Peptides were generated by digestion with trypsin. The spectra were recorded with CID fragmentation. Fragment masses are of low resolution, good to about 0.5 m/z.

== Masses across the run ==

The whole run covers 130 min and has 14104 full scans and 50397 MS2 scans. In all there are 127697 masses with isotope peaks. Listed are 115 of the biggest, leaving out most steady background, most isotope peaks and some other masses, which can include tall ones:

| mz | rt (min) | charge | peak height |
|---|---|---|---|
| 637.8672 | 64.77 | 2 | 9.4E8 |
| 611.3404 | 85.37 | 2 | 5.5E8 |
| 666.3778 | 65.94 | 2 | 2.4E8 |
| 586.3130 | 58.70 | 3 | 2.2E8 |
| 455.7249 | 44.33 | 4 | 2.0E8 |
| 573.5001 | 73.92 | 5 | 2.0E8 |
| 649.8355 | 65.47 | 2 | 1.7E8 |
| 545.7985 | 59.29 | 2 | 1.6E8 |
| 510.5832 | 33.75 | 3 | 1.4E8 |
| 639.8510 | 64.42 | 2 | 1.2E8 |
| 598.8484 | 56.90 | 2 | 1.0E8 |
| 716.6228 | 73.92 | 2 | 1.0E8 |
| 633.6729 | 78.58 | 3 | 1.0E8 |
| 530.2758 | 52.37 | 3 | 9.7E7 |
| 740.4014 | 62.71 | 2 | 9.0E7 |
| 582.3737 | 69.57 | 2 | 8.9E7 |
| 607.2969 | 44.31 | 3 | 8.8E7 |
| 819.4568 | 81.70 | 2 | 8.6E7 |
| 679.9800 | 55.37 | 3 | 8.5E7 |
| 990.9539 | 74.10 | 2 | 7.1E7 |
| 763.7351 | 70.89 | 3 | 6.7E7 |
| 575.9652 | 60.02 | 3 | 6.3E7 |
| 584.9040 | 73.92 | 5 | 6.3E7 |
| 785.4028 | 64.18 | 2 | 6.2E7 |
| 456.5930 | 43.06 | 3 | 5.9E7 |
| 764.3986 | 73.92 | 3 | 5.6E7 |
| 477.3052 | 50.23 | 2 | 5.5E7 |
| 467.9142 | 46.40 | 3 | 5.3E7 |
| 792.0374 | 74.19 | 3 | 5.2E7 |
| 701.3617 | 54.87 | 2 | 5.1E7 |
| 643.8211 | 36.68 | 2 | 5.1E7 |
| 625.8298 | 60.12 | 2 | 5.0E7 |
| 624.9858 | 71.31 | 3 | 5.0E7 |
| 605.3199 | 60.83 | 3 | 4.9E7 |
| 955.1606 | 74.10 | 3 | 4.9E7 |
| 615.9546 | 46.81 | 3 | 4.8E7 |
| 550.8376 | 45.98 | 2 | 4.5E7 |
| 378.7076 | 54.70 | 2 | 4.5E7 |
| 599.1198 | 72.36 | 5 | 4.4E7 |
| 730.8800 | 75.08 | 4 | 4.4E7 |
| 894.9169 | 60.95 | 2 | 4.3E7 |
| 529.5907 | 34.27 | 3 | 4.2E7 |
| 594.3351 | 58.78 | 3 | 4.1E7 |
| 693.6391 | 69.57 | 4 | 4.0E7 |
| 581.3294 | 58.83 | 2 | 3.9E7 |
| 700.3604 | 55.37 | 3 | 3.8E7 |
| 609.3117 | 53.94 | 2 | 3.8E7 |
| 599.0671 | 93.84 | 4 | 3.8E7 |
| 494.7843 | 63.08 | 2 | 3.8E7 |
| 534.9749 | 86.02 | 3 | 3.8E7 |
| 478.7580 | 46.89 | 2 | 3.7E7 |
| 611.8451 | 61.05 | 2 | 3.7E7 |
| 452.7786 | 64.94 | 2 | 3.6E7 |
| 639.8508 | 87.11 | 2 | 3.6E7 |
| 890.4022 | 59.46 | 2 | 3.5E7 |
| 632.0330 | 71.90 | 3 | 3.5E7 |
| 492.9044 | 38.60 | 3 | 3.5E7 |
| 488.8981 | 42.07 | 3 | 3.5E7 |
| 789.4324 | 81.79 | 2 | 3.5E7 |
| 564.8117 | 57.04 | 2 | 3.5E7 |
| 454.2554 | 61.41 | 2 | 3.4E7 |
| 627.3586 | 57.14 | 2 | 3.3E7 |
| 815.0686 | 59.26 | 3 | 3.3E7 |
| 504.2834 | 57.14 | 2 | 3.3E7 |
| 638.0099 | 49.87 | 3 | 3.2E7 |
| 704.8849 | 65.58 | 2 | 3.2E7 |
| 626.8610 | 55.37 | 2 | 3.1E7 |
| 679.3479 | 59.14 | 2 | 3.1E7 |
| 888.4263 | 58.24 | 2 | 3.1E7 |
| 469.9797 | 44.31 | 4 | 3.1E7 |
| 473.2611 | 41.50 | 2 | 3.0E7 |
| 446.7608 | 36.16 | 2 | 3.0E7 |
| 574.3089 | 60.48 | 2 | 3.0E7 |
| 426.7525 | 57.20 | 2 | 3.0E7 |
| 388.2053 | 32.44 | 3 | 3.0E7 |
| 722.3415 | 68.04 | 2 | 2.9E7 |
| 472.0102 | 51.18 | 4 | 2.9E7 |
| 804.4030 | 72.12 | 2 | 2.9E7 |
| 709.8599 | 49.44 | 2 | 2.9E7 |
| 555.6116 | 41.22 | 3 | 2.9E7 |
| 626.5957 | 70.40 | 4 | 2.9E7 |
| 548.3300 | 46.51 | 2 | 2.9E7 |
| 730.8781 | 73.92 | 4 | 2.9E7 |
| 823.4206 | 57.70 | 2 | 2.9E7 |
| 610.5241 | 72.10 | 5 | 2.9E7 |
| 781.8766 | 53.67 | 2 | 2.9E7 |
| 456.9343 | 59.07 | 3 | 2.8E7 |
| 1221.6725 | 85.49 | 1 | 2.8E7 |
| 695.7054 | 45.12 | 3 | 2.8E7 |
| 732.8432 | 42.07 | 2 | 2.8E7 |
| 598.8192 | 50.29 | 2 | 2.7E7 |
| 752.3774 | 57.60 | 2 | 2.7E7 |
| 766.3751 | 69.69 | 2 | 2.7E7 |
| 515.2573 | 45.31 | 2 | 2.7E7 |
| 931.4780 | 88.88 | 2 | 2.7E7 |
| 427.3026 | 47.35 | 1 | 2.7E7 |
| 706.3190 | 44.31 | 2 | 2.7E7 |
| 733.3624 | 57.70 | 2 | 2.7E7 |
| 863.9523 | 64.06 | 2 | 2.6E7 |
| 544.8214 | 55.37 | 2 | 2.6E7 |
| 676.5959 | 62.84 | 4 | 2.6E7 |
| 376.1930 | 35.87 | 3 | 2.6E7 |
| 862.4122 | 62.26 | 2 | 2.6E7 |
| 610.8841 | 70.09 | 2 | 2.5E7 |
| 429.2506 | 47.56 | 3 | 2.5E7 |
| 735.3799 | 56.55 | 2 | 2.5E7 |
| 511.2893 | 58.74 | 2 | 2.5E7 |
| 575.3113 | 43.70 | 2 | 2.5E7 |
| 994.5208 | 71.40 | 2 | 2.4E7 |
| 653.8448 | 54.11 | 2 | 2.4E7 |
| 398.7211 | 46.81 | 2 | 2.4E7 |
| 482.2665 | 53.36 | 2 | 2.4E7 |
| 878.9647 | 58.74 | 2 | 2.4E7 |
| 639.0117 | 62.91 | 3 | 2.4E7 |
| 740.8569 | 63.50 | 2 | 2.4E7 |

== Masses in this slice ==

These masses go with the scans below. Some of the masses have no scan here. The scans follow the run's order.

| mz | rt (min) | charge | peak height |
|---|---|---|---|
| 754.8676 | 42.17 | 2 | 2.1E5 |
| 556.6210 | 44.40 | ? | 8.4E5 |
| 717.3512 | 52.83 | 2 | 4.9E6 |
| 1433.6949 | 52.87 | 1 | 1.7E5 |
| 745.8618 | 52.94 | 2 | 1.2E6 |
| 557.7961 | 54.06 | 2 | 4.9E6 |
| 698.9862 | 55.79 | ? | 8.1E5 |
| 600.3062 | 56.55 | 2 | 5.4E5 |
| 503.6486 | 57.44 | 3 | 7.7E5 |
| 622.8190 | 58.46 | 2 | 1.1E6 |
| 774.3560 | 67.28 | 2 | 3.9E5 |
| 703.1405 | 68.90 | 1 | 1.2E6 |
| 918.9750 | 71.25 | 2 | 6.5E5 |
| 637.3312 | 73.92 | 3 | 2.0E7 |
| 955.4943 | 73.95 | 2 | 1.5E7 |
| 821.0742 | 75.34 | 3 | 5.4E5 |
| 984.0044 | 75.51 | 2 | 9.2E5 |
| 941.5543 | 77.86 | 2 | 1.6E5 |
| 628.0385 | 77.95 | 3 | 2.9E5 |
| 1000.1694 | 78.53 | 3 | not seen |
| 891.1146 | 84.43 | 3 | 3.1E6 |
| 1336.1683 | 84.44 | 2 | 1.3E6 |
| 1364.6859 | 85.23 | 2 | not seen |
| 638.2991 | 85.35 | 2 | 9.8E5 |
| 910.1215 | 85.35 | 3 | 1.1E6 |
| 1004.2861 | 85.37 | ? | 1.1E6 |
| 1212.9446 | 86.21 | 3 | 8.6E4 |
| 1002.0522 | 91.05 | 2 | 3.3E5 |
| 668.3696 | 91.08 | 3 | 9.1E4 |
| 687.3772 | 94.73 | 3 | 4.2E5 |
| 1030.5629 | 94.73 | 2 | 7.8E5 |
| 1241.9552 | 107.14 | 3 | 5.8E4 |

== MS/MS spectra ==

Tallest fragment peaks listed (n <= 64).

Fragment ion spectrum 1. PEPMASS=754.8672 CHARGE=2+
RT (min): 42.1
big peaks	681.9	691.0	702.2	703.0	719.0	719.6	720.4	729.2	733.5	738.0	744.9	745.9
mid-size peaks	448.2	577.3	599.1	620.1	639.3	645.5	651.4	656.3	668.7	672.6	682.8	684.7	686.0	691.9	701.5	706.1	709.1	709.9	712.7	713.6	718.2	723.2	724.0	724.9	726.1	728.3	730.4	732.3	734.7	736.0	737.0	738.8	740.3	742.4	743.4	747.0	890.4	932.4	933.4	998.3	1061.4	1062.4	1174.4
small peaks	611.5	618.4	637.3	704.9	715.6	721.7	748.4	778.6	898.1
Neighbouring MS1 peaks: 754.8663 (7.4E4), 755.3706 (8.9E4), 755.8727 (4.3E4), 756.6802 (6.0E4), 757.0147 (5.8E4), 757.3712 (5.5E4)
ID: none found

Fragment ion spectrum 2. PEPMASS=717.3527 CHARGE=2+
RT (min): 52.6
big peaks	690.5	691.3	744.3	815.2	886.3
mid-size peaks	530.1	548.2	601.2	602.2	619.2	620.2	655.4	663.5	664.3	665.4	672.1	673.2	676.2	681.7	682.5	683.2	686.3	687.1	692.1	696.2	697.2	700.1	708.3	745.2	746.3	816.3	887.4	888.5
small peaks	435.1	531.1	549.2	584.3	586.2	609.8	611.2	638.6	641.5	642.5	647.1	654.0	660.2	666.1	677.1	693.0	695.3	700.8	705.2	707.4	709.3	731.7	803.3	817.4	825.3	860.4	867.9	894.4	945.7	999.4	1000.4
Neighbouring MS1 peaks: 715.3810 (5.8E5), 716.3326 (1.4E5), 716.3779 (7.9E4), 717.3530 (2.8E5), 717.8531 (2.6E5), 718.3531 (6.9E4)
ID: GTEFLAAPSSYYK
Confidence: 99%
Annotated peaks: 435.1 b4, 530.1 b5-H2O, 531.1 b5-H2O M+1, 548.2 b5, 549.2 b5 M+1, 601.2 b6-H2O, 602.2 b6-H2O M+1, 619.2 b6, 620.2 b6 M+1, 690.5 b7, 708.3 p-H2O²⁺, 744.3 y6, 745.2 y6 M+1, 815.2 y7, 816.3 y7 M+1, 886.3 y8, 887.4 y8 M+1

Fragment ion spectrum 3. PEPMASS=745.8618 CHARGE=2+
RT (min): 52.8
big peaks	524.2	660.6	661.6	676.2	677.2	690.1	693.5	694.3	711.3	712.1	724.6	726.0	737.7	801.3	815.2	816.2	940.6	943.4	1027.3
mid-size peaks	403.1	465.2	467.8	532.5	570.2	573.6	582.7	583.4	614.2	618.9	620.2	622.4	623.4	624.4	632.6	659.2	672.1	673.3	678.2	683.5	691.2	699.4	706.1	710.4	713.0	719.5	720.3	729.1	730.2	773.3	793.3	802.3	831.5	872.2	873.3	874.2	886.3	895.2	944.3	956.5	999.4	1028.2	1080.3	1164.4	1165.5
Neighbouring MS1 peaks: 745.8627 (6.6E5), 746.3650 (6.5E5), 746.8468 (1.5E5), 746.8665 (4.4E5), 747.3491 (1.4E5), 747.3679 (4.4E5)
ID: no peptide assigned

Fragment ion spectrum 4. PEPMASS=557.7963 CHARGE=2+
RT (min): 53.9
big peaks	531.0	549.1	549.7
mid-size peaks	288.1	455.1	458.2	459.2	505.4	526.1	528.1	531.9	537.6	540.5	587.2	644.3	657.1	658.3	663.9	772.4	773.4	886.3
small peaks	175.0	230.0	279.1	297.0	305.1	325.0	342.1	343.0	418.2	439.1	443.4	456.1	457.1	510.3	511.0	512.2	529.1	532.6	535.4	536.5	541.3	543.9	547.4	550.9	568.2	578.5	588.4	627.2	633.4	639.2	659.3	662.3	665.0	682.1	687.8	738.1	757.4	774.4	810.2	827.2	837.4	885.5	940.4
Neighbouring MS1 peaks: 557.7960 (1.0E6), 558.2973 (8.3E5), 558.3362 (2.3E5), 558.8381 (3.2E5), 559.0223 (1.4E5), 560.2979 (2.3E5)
ID: [Carbamidomethyl]-DGLNAEGLLR
Confidence: 40%
Alternative assignments: D[Carbamidomethyl]GLNAEGLLR (confidence 25%)
Same sequence; the site is what is uncertain.
Annotated peaks for the leading candidate: 175.0 y1, 230.0 b2, 288.1 y2, 325.0 b3-H2O, 439.1 b4-H2O, 457.1 b4, 458.2 y4, 459.2 y4 M+1, 511.0 b5-NH3, 528.1 b5, 549.1 p-H2O²⁺, 549.7 p-NH3²⁺, 587.2 y5, 588.4 y5 M+1, 639.2 b6-H2O, 657.1 b6, 658.3 y6, 659.3 y6 M+1, 772.4 y7, 773.4 y7 M+1, 810.2 b8-NH3, 885.5 y8, 940.4 b9

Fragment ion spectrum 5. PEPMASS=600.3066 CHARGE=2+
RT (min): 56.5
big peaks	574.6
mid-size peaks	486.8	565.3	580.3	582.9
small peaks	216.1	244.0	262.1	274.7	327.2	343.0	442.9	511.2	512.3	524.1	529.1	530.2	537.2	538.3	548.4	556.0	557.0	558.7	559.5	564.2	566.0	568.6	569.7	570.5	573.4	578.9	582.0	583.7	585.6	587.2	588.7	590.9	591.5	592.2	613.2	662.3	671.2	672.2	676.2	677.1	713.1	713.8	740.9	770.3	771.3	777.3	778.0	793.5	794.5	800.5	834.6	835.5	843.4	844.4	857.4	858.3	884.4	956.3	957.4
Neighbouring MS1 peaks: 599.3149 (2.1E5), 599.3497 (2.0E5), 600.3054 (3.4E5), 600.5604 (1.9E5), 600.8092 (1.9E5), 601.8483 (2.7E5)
ID: [Carbamidomethyl]-DAVSVFYVSR
Confidence: 35%
Annotated peaks: 511.2 b5-H2O, 671.2 y5, 672.2 y5 M+1, 857.4 y7, 956.3 y8, 957.4 y8 M+1

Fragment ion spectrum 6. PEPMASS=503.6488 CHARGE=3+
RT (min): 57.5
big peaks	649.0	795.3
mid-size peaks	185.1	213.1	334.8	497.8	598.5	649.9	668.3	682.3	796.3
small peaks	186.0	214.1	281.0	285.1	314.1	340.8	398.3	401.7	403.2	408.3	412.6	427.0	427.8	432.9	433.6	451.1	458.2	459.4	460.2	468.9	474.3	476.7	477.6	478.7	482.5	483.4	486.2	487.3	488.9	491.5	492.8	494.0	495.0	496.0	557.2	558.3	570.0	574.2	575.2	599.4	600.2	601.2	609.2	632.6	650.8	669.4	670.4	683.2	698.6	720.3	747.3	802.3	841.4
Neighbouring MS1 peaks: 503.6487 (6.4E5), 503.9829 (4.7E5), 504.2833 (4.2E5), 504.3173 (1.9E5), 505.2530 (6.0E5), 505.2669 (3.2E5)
ID: LVTGWVK[Carbamidomethyl]PIIIGR
Confidence: 70%
Annotated peaks: 185.1 a2, 213.1 b2, 334.8 y6²⁺, 458.2 y4, 476.7 y8²⁺, 497.8 p-H2O³⁺, 557.2 b5, 558.3 b5 M+1, 570.0 y9²⁺, 598.5 y10²⁺, 649.0 y11²⁺, 668.3 y6, 698.6 y12²⁺, 841.4 b7

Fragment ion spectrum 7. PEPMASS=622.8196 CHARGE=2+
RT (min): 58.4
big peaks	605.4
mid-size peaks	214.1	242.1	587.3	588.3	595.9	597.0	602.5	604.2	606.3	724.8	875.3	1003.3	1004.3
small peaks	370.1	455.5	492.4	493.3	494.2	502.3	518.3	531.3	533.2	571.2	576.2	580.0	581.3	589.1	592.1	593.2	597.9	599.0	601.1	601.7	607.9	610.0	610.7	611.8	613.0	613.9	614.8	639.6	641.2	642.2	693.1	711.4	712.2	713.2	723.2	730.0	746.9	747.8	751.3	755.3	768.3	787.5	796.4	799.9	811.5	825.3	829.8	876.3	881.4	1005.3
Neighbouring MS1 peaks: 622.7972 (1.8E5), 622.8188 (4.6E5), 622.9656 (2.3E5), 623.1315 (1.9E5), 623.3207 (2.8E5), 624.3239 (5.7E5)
ID: [Carbamidomethyl]-ALQYAFFAEK
Confidence: 70%
Annotated peaks: 214.1 a2, 242.1 b2, 370.1 b3, 494.2 y4, 533.2 b4, 576.2 a5, 587.3 b5-NH3, 604.2 b5, 641.2 y5, 642.2 y5 M+1, 712.2 y6, 713.2 y6 M+1, 751.3 b6, 875.3 y7, 876.3 y7 M+1, 881.4 b7-NH3, 1003.3 y8, 1004.3 y8 M+1

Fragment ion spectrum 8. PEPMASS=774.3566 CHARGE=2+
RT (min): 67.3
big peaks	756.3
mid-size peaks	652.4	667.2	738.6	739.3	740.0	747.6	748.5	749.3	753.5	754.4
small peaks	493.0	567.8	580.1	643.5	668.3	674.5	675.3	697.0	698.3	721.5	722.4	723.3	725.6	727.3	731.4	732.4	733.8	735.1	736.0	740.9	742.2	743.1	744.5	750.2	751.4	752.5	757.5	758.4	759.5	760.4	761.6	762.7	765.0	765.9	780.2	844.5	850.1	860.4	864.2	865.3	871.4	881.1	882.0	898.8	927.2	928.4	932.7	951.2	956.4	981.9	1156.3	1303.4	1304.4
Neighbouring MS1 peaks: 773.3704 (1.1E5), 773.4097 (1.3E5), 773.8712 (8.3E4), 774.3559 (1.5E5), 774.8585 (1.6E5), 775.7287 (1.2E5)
ID: LMFNDFLSSSSD[Carbamidomethyl]K
Confidence: 35%
Annotated peaks: 652.4 y11²⁺, 667.2 y6, 668.3 y6 M+1, 751.4 b6-NH3

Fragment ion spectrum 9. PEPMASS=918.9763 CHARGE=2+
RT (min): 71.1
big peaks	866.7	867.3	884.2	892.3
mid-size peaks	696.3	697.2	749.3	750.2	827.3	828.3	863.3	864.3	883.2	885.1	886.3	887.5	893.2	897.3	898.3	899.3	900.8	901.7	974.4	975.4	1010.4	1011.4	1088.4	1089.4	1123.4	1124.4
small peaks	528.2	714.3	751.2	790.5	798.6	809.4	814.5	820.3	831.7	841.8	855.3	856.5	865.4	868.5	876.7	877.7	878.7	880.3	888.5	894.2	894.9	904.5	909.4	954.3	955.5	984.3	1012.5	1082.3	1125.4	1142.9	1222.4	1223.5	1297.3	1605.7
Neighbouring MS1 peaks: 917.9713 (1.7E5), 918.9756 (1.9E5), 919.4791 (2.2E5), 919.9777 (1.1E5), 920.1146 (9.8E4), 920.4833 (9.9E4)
ID: [Carbamidomethyl]-AIAQSSVIFNPC[Carbamidomethyl]LFGR
Confidence: 75%
Annotated peaks: 528.2 b5, 696.3 b7-H2O, 714.3 b7, 749.3 y6, 750.2 y6 M+1, 809.4 b8-H2O, 827.3 b8, 828.3 b8 M+1, 863.3 y7, 864.3 y7 M+1, 974.4 b9, 975.4 b9 M+1, 1010.4 y8, 1011.4 y8 M+1, 1088.4 b10, 1089.4 b10 M+1, 1123.4 y9, 1222.4 y10, 1605.7 b14

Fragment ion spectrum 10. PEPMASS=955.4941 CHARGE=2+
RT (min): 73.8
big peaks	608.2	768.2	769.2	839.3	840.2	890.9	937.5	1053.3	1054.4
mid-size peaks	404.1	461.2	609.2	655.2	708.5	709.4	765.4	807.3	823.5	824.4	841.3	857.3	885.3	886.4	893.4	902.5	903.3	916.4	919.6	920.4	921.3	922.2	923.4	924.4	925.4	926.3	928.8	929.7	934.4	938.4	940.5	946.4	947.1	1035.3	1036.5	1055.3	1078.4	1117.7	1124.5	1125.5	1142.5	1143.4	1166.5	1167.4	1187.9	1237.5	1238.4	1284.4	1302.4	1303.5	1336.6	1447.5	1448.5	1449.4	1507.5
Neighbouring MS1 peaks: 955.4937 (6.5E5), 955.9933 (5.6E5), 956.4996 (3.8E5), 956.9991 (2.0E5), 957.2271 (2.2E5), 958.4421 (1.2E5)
ID: STVNTAVALTLAC[Carbamidomethyl]FGTQR
Confidence: 99%
Annotated peaks: 404.1 y3, 461.2 y4, 608.2 y5, 609.2 y5 M+1, 655.2 b7-H2O, 768.2 y6, 769.2 y6 M+1, 839.3 y7, 840.2 y7 M+1, 857.3 b9, 946.4 p-H2O²⁺, 1053.3 y9, 1054.4 y9 M+1, 1124.5 b12-H2O, 1125.5 b12-NH3, 1142.5 b12, 1166.5 y10, 1167.4 y10 M+1, 1237.5 y11, 1238.4 y11 M+1, 1336.6 y12

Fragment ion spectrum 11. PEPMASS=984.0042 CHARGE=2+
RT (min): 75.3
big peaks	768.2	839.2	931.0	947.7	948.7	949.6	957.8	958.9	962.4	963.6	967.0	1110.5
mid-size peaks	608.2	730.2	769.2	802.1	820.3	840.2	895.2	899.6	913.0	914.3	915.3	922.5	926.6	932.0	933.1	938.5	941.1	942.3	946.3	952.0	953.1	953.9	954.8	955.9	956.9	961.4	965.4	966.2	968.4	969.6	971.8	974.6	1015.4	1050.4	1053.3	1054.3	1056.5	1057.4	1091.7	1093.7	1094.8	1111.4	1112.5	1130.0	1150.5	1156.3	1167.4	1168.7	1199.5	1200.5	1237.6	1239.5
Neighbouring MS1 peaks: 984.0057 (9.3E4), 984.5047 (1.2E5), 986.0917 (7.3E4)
ID: [Carbamidomethyl]-STVNTAVALTLAC[Carbamidomethyl]FGTQR
Confidence: 40%
Annotated peaks: 608.2 y5, 730.2 b7, 768.2 y6, 769.2 y6 M+1, 839.2 y7, 840.2 y7 M+1, 1015.4 b10, 1053.3 y9, 1110.5 b11-H2O, 1111.4 b11-H2O M+1, 1199.5 b12, 1200.5 b12 M+1, 1237.6 y11

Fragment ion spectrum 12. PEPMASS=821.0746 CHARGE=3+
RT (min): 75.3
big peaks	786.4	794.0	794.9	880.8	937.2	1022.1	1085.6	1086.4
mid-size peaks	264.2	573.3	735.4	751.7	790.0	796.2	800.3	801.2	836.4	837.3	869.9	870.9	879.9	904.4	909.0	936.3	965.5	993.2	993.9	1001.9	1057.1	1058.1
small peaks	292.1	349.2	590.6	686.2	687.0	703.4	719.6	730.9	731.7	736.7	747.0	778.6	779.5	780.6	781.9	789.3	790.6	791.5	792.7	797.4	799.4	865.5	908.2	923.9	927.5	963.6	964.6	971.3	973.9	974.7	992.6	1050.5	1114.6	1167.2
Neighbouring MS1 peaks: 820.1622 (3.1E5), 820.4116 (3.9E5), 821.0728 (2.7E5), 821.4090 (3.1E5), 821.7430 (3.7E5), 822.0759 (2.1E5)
ID: [Carbamidomethyl]-AYGAGLLSSFGELQYC[Carbamidomethyl]LSDKPK
Confidence: 30%
Annotated peaks: 264.2 a2, 292.1 b2, 349.2 b3, 703.4 b7, 719.6 y12²⁺, 836.4 y14²⁺, 870.9 y15-H2O²⁺, 879.9 y15²⁺, 993.2 y17²⁺, 1057.1 y19²⁺, 1085.6 y20²⁺, 1167.2 y21²⁺

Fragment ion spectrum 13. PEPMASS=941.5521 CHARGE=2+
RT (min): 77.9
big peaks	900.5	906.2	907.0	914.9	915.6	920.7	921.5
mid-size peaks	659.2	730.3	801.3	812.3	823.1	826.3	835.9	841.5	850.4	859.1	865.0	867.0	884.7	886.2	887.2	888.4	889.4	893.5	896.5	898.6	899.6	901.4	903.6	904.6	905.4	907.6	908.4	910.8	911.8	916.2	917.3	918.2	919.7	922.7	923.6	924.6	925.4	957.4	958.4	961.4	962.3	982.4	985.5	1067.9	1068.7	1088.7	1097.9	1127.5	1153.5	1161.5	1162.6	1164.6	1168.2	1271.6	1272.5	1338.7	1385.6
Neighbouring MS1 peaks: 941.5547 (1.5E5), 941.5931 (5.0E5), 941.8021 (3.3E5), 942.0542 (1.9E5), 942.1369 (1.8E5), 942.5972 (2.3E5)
ID: LDAVVIGSGIGGLASAAVLAK
Confidence: 90%
Annotated peaks: 659.2 y7, 730.3 y8, 812.3 b9, 900.5 y10, 901.4 y10 M+1, 925.4 b10, 957.4 y11, 958.4 y11 M+1, 982.4 b11, 1127.5 y13, 1271.6 y15

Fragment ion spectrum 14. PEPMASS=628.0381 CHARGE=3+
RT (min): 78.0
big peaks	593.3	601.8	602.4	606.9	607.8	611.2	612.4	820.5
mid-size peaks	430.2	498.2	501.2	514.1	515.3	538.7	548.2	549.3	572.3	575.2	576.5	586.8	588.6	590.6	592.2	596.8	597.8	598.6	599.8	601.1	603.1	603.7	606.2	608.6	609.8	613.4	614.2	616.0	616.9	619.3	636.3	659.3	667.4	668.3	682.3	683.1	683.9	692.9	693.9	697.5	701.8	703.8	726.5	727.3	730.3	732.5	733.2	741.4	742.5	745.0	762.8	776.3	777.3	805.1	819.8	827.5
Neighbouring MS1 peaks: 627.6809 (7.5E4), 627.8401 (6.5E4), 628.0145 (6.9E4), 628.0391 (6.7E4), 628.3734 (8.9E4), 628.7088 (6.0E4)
ID: LDAVVIGSGIGGLASAAVLAK
Confidence: 99%
Annotated peaks: 430.2 y4, 498.2 b5, 501.2 y5, 572.3 y6, 593.3 b6-H2O, 611.2 b6, 636.3 y15²⁺, 659.3 y7, 692.9 y16²⁺, 730.3 y8, 742.5 y17²⁺, 827.5 y19²⁺

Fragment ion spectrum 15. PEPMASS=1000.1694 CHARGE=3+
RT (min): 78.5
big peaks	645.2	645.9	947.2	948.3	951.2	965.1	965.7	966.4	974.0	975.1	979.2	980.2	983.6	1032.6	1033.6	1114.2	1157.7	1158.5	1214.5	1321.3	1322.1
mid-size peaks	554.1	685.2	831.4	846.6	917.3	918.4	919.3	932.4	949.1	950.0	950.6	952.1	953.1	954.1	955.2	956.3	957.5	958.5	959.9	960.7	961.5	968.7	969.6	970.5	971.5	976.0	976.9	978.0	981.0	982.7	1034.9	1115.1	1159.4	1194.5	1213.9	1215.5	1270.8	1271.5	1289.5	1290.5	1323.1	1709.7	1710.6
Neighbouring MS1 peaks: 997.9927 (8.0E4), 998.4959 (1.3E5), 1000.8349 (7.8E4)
ID: [Carbamidomethyl]-NWTLLSYPGAGHLIEPPYTPLC[Carbamidomethyl]QASR
Confidence: 30%
Annotated peaks: 554.1 b4-H2O, 685.2 b5, 831.4 y7, 846.6 b15-H2O²⁺, 917.3 b7-H2O, 932.4 y8, 1032.6 y19²⁺ or b8, 1114.2 y20²⁺, 1157.7 y21²⁺, 1214.5 y22²⁺, 1270.8 y23²⁺, 1289.5 y11, 1290.5 y11 M+1, 1321.3 y24²⁺, 1709.7 b15, 1710.6 b15 M+1

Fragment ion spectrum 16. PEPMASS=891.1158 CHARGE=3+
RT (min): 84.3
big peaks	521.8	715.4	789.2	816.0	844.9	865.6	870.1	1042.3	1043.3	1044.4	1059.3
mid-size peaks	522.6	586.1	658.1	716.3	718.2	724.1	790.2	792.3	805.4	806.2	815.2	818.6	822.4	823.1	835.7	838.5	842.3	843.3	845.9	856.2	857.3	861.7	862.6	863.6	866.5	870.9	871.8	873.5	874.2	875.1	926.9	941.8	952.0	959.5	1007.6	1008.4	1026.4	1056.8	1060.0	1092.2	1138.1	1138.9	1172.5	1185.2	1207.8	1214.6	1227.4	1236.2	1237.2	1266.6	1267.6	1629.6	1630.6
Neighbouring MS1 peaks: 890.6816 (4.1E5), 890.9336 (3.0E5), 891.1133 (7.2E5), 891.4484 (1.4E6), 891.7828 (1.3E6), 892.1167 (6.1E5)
ID: SIPVFNYQLYFQEPGVAEAELEK
Confidence: 90%
Annotated peaks: 521.8 y10²⁺, 718.2 y6, 724.1 y13²⁺, 789.2 y7, 790.2 y7 M+1, 805.4 y14²⁺, 815.2 b13²⁺, 1007.6 y17²⁺, 1042.3 b18²⁺ or y10, 1138.1 y19²⁺, 1236.2 y21²⁺

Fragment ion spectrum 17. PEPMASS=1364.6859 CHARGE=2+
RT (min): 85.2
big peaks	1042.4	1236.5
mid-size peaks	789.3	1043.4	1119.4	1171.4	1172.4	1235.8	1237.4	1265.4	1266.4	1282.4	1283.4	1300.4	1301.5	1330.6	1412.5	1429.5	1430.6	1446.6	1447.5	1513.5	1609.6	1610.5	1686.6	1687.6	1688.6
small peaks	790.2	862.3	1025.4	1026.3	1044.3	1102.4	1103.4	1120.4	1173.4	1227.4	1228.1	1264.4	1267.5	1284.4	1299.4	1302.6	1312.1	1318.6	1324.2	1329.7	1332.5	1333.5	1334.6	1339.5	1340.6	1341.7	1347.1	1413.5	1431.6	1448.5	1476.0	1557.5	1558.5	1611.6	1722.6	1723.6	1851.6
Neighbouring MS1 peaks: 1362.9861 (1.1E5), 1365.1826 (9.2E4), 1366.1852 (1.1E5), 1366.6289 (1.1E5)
ID: [Carbamidomethyl]-SIPVFNYQLYFQEPGVAEAELEK
Confidence: 35%
Annotated peaks: 789.3 y7, 790.2 y7 M+1, 1025.4 y10-NH3, 1026.3 y10-NH3 M+1, 1042.4 y10, 1043.4 y10 M+1, 1102.4 b9-NH3, 1103.4 b9-NH3 M+1, 1119.4 b9, 1120.4 b9 M+1, 1171.4 y11, 1172.4 y11 M+1, 1236.5 y21²⁺, 1264.4 b10-H2O, 1265.4 b10-NH3, 1282.4 b10 or y12-NH3, 1299.4 y12, 1412.5 b11-NH3, 1413.5 b11-NH3 M+1, 1429.5 b11, 1430.6 b11 M+1, 1446.6 y13, 1447.5 y13 M+1, 1557.5 b12, 1558.5 b12 M+1, 1609.6 y14, 1686.6 b13, 1687.6 b13 M+1, 1722.6 y15, 1723.6 y15 M+1

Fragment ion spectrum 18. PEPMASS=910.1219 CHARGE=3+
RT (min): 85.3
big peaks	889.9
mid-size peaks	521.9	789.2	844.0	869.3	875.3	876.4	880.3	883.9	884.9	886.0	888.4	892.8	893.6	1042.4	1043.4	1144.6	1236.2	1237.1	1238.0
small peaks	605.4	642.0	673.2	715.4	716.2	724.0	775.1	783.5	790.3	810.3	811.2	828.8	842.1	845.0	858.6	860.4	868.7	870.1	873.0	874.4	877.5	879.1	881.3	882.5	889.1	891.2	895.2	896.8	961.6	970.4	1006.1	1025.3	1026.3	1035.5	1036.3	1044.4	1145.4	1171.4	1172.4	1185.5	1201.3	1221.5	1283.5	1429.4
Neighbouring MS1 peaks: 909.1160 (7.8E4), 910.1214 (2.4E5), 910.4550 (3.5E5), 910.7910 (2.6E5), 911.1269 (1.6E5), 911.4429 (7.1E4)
ID: [Carbamidomethyl]-SIPVFNYQLYFQEPGVAEAELEK
Confidence: 35%
Annotated peaks: 521.9 y10²⁺, 724.0 y13²⁺, 789.2 y7, 790.3 y7 M+1, 844.0 b13²⁺, 860.4 b7-H2O, 883.9 b14-H2O²⁺ or b14-NH3²⁺, 888.4 y8, 892.8 b14²⁺, 970.4 b16²⁺, 1042.4 y10, 1043.4 y10 M+1, 1171.4 y11, 1236.2 y21²⁺

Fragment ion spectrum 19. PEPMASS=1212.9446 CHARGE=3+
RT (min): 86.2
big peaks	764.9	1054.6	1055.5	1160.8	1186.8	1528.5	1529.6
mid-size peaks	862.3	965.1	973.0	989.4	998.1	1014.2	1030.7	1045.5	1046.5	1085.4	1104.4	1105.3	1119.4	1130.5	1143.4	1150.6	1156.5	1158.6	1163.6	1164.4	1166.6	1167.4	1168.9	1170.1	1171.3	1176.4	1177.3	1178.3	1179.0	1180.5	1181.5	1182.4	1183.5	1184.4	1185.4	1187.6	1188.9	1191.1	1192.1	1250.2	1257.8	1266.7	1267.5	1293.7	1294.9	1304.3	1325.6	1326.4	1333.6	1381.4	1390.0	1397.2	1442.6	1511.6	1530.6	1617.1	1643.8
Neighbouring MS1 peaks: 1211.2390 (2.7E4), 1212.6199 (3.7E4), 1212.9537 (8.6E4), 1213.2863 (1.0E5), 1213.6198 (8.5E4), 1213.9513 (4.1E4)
ID: LHMVNFVEPVGLNYSM[Oxidation]FIPTLLNQGTTAQQEK selected as M+1
Confidence: 55%
Alternative assignments: LHM[Oxidation]VNFVEPVGLNYSMFIPTLLNQGTTAQQEK selected as M+1 (confidence 30%)
Same sequence; the site is what is uncertain.
Annotated peaks for the leading candidate: 764.9 y14²⁺, 862.3 y8, 998.1 b17²⁺, 1054.6 b18²⁺, 1104.4 y10, 1105.3 y10 M+1, 1150.6 y20²⁺, 1166.6 b10, 1266.7 b22²⁺, 1333.6 y24²⁺, 1528.5 y14, 1529.6 y14 M+1, 1617.1 b29²⁺

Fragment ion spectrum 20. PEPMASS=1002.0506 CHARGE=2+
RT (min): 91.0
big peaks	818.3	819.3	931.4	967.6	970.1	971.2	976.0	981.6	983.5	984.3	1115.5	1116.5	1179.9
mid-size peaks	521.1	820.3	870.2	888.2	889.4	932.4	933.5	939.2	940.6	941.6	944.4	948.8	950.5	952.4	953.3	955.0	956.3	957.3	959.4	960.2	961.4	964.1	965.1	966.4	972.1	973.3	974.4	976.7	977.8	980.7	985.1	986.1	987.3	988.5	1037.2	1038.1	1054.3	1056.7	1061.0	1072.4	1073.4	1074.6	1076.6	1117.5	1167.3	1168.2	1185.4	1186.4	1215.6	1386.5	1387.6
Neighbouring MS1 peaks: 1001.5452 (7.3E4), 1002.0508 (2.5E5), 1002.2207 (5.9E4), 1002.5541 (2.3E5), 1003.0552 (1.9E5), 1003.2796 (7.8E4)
ID: VAAFDLDGVLALPSIAGAFR
Confidence: 90%
Annotated peaks: 521.1 y5, 818.3 y8, 819.3 y8 M+1, 870.2 b9-H2O, 888.2 b9, 889.4 b9 M+1, 931.4 y9, 932.4 y9 M+1, 952.4 y19²⁺, 1054.3 b11-H2O, 1072.4 b11, 1073.4 b11 M+1, 1115.5 y11, 1185.4 b12, 1186.4 b12 M+1, 1386.5 y14, 1387.6 y14 M+1

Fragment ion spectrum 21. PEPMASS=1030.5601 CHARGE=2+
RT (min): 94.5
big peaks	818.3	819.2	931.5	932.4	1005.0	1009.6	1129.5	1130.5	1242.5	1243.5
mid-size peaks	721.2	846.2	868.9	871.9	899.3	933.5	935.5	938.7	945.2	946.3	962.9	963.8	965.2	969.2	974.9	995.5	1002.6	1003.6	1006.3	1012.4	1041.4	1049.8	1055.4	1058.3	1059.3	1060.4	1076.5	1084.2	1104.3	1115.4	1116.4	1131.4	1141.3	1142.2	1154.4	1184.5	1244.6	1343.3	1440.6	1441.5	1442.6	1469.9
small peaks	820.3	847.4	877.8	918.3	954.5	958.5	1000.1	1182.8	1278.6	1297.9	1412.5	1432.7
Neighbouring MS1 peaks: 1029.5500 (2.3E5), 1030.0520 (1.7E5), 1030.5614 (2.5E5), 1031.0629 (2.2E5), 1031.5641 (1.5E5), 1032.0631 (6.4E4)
ID: [Carbamidomethyl]-VAAFDLDGVLALPSIAGAFR
Confidence: 40%
Annotated peaks: 721.2 y7, 818.3 y8, 819.2 y8 M+1, 846.2 b8, 931.5 y9, 945.2 b9, 1002.6 y10, 1003.6 y10 M+1, 1058.3 b10, 1059.3 b10 M+1, 1115.4 y11, 1129.5 b11, 1242.5 b12

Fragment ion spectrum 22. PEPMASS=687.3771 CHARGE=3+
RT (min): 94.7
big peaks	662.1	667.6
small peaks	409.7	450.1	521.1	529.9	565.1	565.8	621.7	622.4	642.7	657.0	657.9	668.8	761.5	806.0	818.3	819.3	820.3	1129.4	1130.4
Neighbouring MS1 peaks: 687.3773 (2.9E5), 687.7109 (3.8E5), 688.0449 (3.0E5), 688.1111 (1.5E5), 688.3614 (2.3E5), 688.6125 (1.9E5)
ID: no reliable match

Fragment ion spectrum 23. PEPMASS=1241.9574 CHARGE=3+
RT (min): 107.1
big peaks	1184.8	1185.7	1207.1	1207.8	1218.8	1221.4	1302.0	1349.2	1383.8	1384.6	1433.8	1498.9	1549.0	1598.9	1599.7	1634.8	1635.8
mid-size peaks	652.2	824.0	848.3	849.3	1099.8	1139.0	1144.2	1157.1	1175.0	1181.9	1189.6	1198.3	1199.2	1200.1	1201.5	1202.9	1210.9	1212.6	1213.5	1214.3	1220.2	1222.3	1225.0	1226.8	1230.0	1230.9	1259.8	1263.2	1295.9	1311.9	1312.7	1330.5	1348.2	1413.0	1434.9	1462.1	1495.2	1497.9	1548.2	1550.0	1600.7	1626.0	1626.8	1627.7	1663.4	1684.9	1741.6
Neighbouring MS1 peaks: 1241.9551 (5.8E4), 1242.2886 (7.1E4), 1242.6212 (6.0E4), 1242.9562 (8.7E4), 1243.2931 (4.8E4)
ID: [Carbamidomethyl]-GENVATTEVADIVGLVDFVEEVNVYGVPVPGHEGR
Confidence: 30%
Annotated peaks: 652.2 y6, 848.3 y8, 1099.8 y20²⁺, 1184.8 y22²⁺, 1230.0 b23²⁺, 1348.2 y25²⁺, 1383.8 y26²⁺, 1497.9 y28²⁺, 1548.2 y29²⁺, 1598.9 y30²⁺, 1626.0 b16, 1626.8 b16 M+1, 1634.8 y31²⁺

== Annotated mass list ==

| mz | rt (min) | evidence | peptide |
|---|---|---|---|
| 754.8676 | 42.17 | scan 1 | no label |
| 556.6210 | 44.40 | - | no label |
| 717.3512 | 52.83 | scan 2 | GTEFLAAPSSYYK |
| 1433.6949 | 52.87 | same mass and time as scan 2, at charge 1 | GTEFLAAPSSYYK |
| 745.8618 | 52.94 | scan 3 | no label |
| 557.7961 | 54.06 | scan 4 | [Carbamidomethyl]-DGLNAEGLLR (only a guess) |
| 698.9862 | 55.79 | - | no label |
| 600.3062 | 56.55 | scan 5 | [Carbamidomethyl]-DAVSVFYVSR (only a guess) |
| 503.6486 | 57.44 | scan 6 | LVTGWVK[Carbamidomethyl]PIIIGR (uncertain) |
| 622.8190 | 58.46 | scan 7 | [Carbamidomethyl]-ALQYAFFAEK (uncertain) |
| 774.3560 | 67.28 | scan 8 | LMFNDFLSSSSD[Carbamidomethyl]K (only a guess) |
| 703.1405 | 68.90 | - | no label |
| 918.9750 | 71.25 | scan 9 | [Carbamidomethyl]-AIAQSSVIFNPC[Carbamidomethyl]LFGR (uncertain) |
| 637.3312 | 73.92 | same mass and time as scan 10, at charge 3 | STVNTAVALTLAC[Carbamidomethyl]FGTQR |
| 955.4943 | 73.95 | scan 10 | STVNTAVALTLAC[Carbamidomethyl]FGTQR |
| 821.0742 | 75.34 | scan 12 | [Carbamidomethyl]-AYGAGLLSSFGELQYC[Carbamidomethyl]LSDKPK (only a guess) |
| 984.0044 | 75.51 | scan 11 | [Carbamidomethyl]-STVNTAVALTLAC[Carbamidomethyl]FGTQR (only a guess) |
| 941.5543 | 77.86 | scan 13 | LDAVVIGSGIGGLASAAVLAK |
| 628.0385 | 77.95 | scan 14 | LDAVVIGSGIGGLASAAVLAK |
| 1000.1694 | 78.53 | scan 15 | [Carbamidomethyl]-NWTLLSYPGAGHLIEPPYTPLC[Carbamidomethyl]QASR (only a guess) |
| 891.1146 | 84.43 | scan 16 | SIPVFNYQLYFQEPGVAEAELEK |
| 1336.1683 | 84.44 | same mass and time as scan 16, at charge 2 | SIPVFNYQLYFQEPGVAEAELEK |
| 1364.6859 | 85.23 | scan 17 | [Carbamidomethyl]-SIPVFNYQLYFQEPGVAEAELEK (only a guess) |
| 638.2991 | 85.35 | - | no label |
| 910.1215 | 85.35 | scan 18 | [Carbamidomethyl]-SIPVFNYQLYFQEPGVAEAELEK (only a guess) |
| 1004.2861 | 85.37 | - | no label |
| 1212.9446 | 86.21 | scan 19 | LHMVNFVEPVGLNYSM[Oxidation]FIPTLLNQGTTAQQEK selected as M+1 (site uncertain) |
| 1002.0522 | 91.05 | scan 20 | VAAFDLDGVLALPSIAGAFR |
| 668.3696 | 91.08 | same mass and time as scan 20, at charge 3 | VAAFDLDGVLALPSIAGAFR |
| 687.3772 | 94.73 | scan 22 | no label |
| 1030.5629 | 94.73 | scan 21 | [Carbamidomethyl]-VAAFDLDGVLALPSIAGAFR (only a guess) |
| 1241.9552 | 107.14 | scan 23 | [Carbamidomethyl]-GENVATTEVADIVGLVDFVEEVNVYGVPVPGHEGR (only a guess) |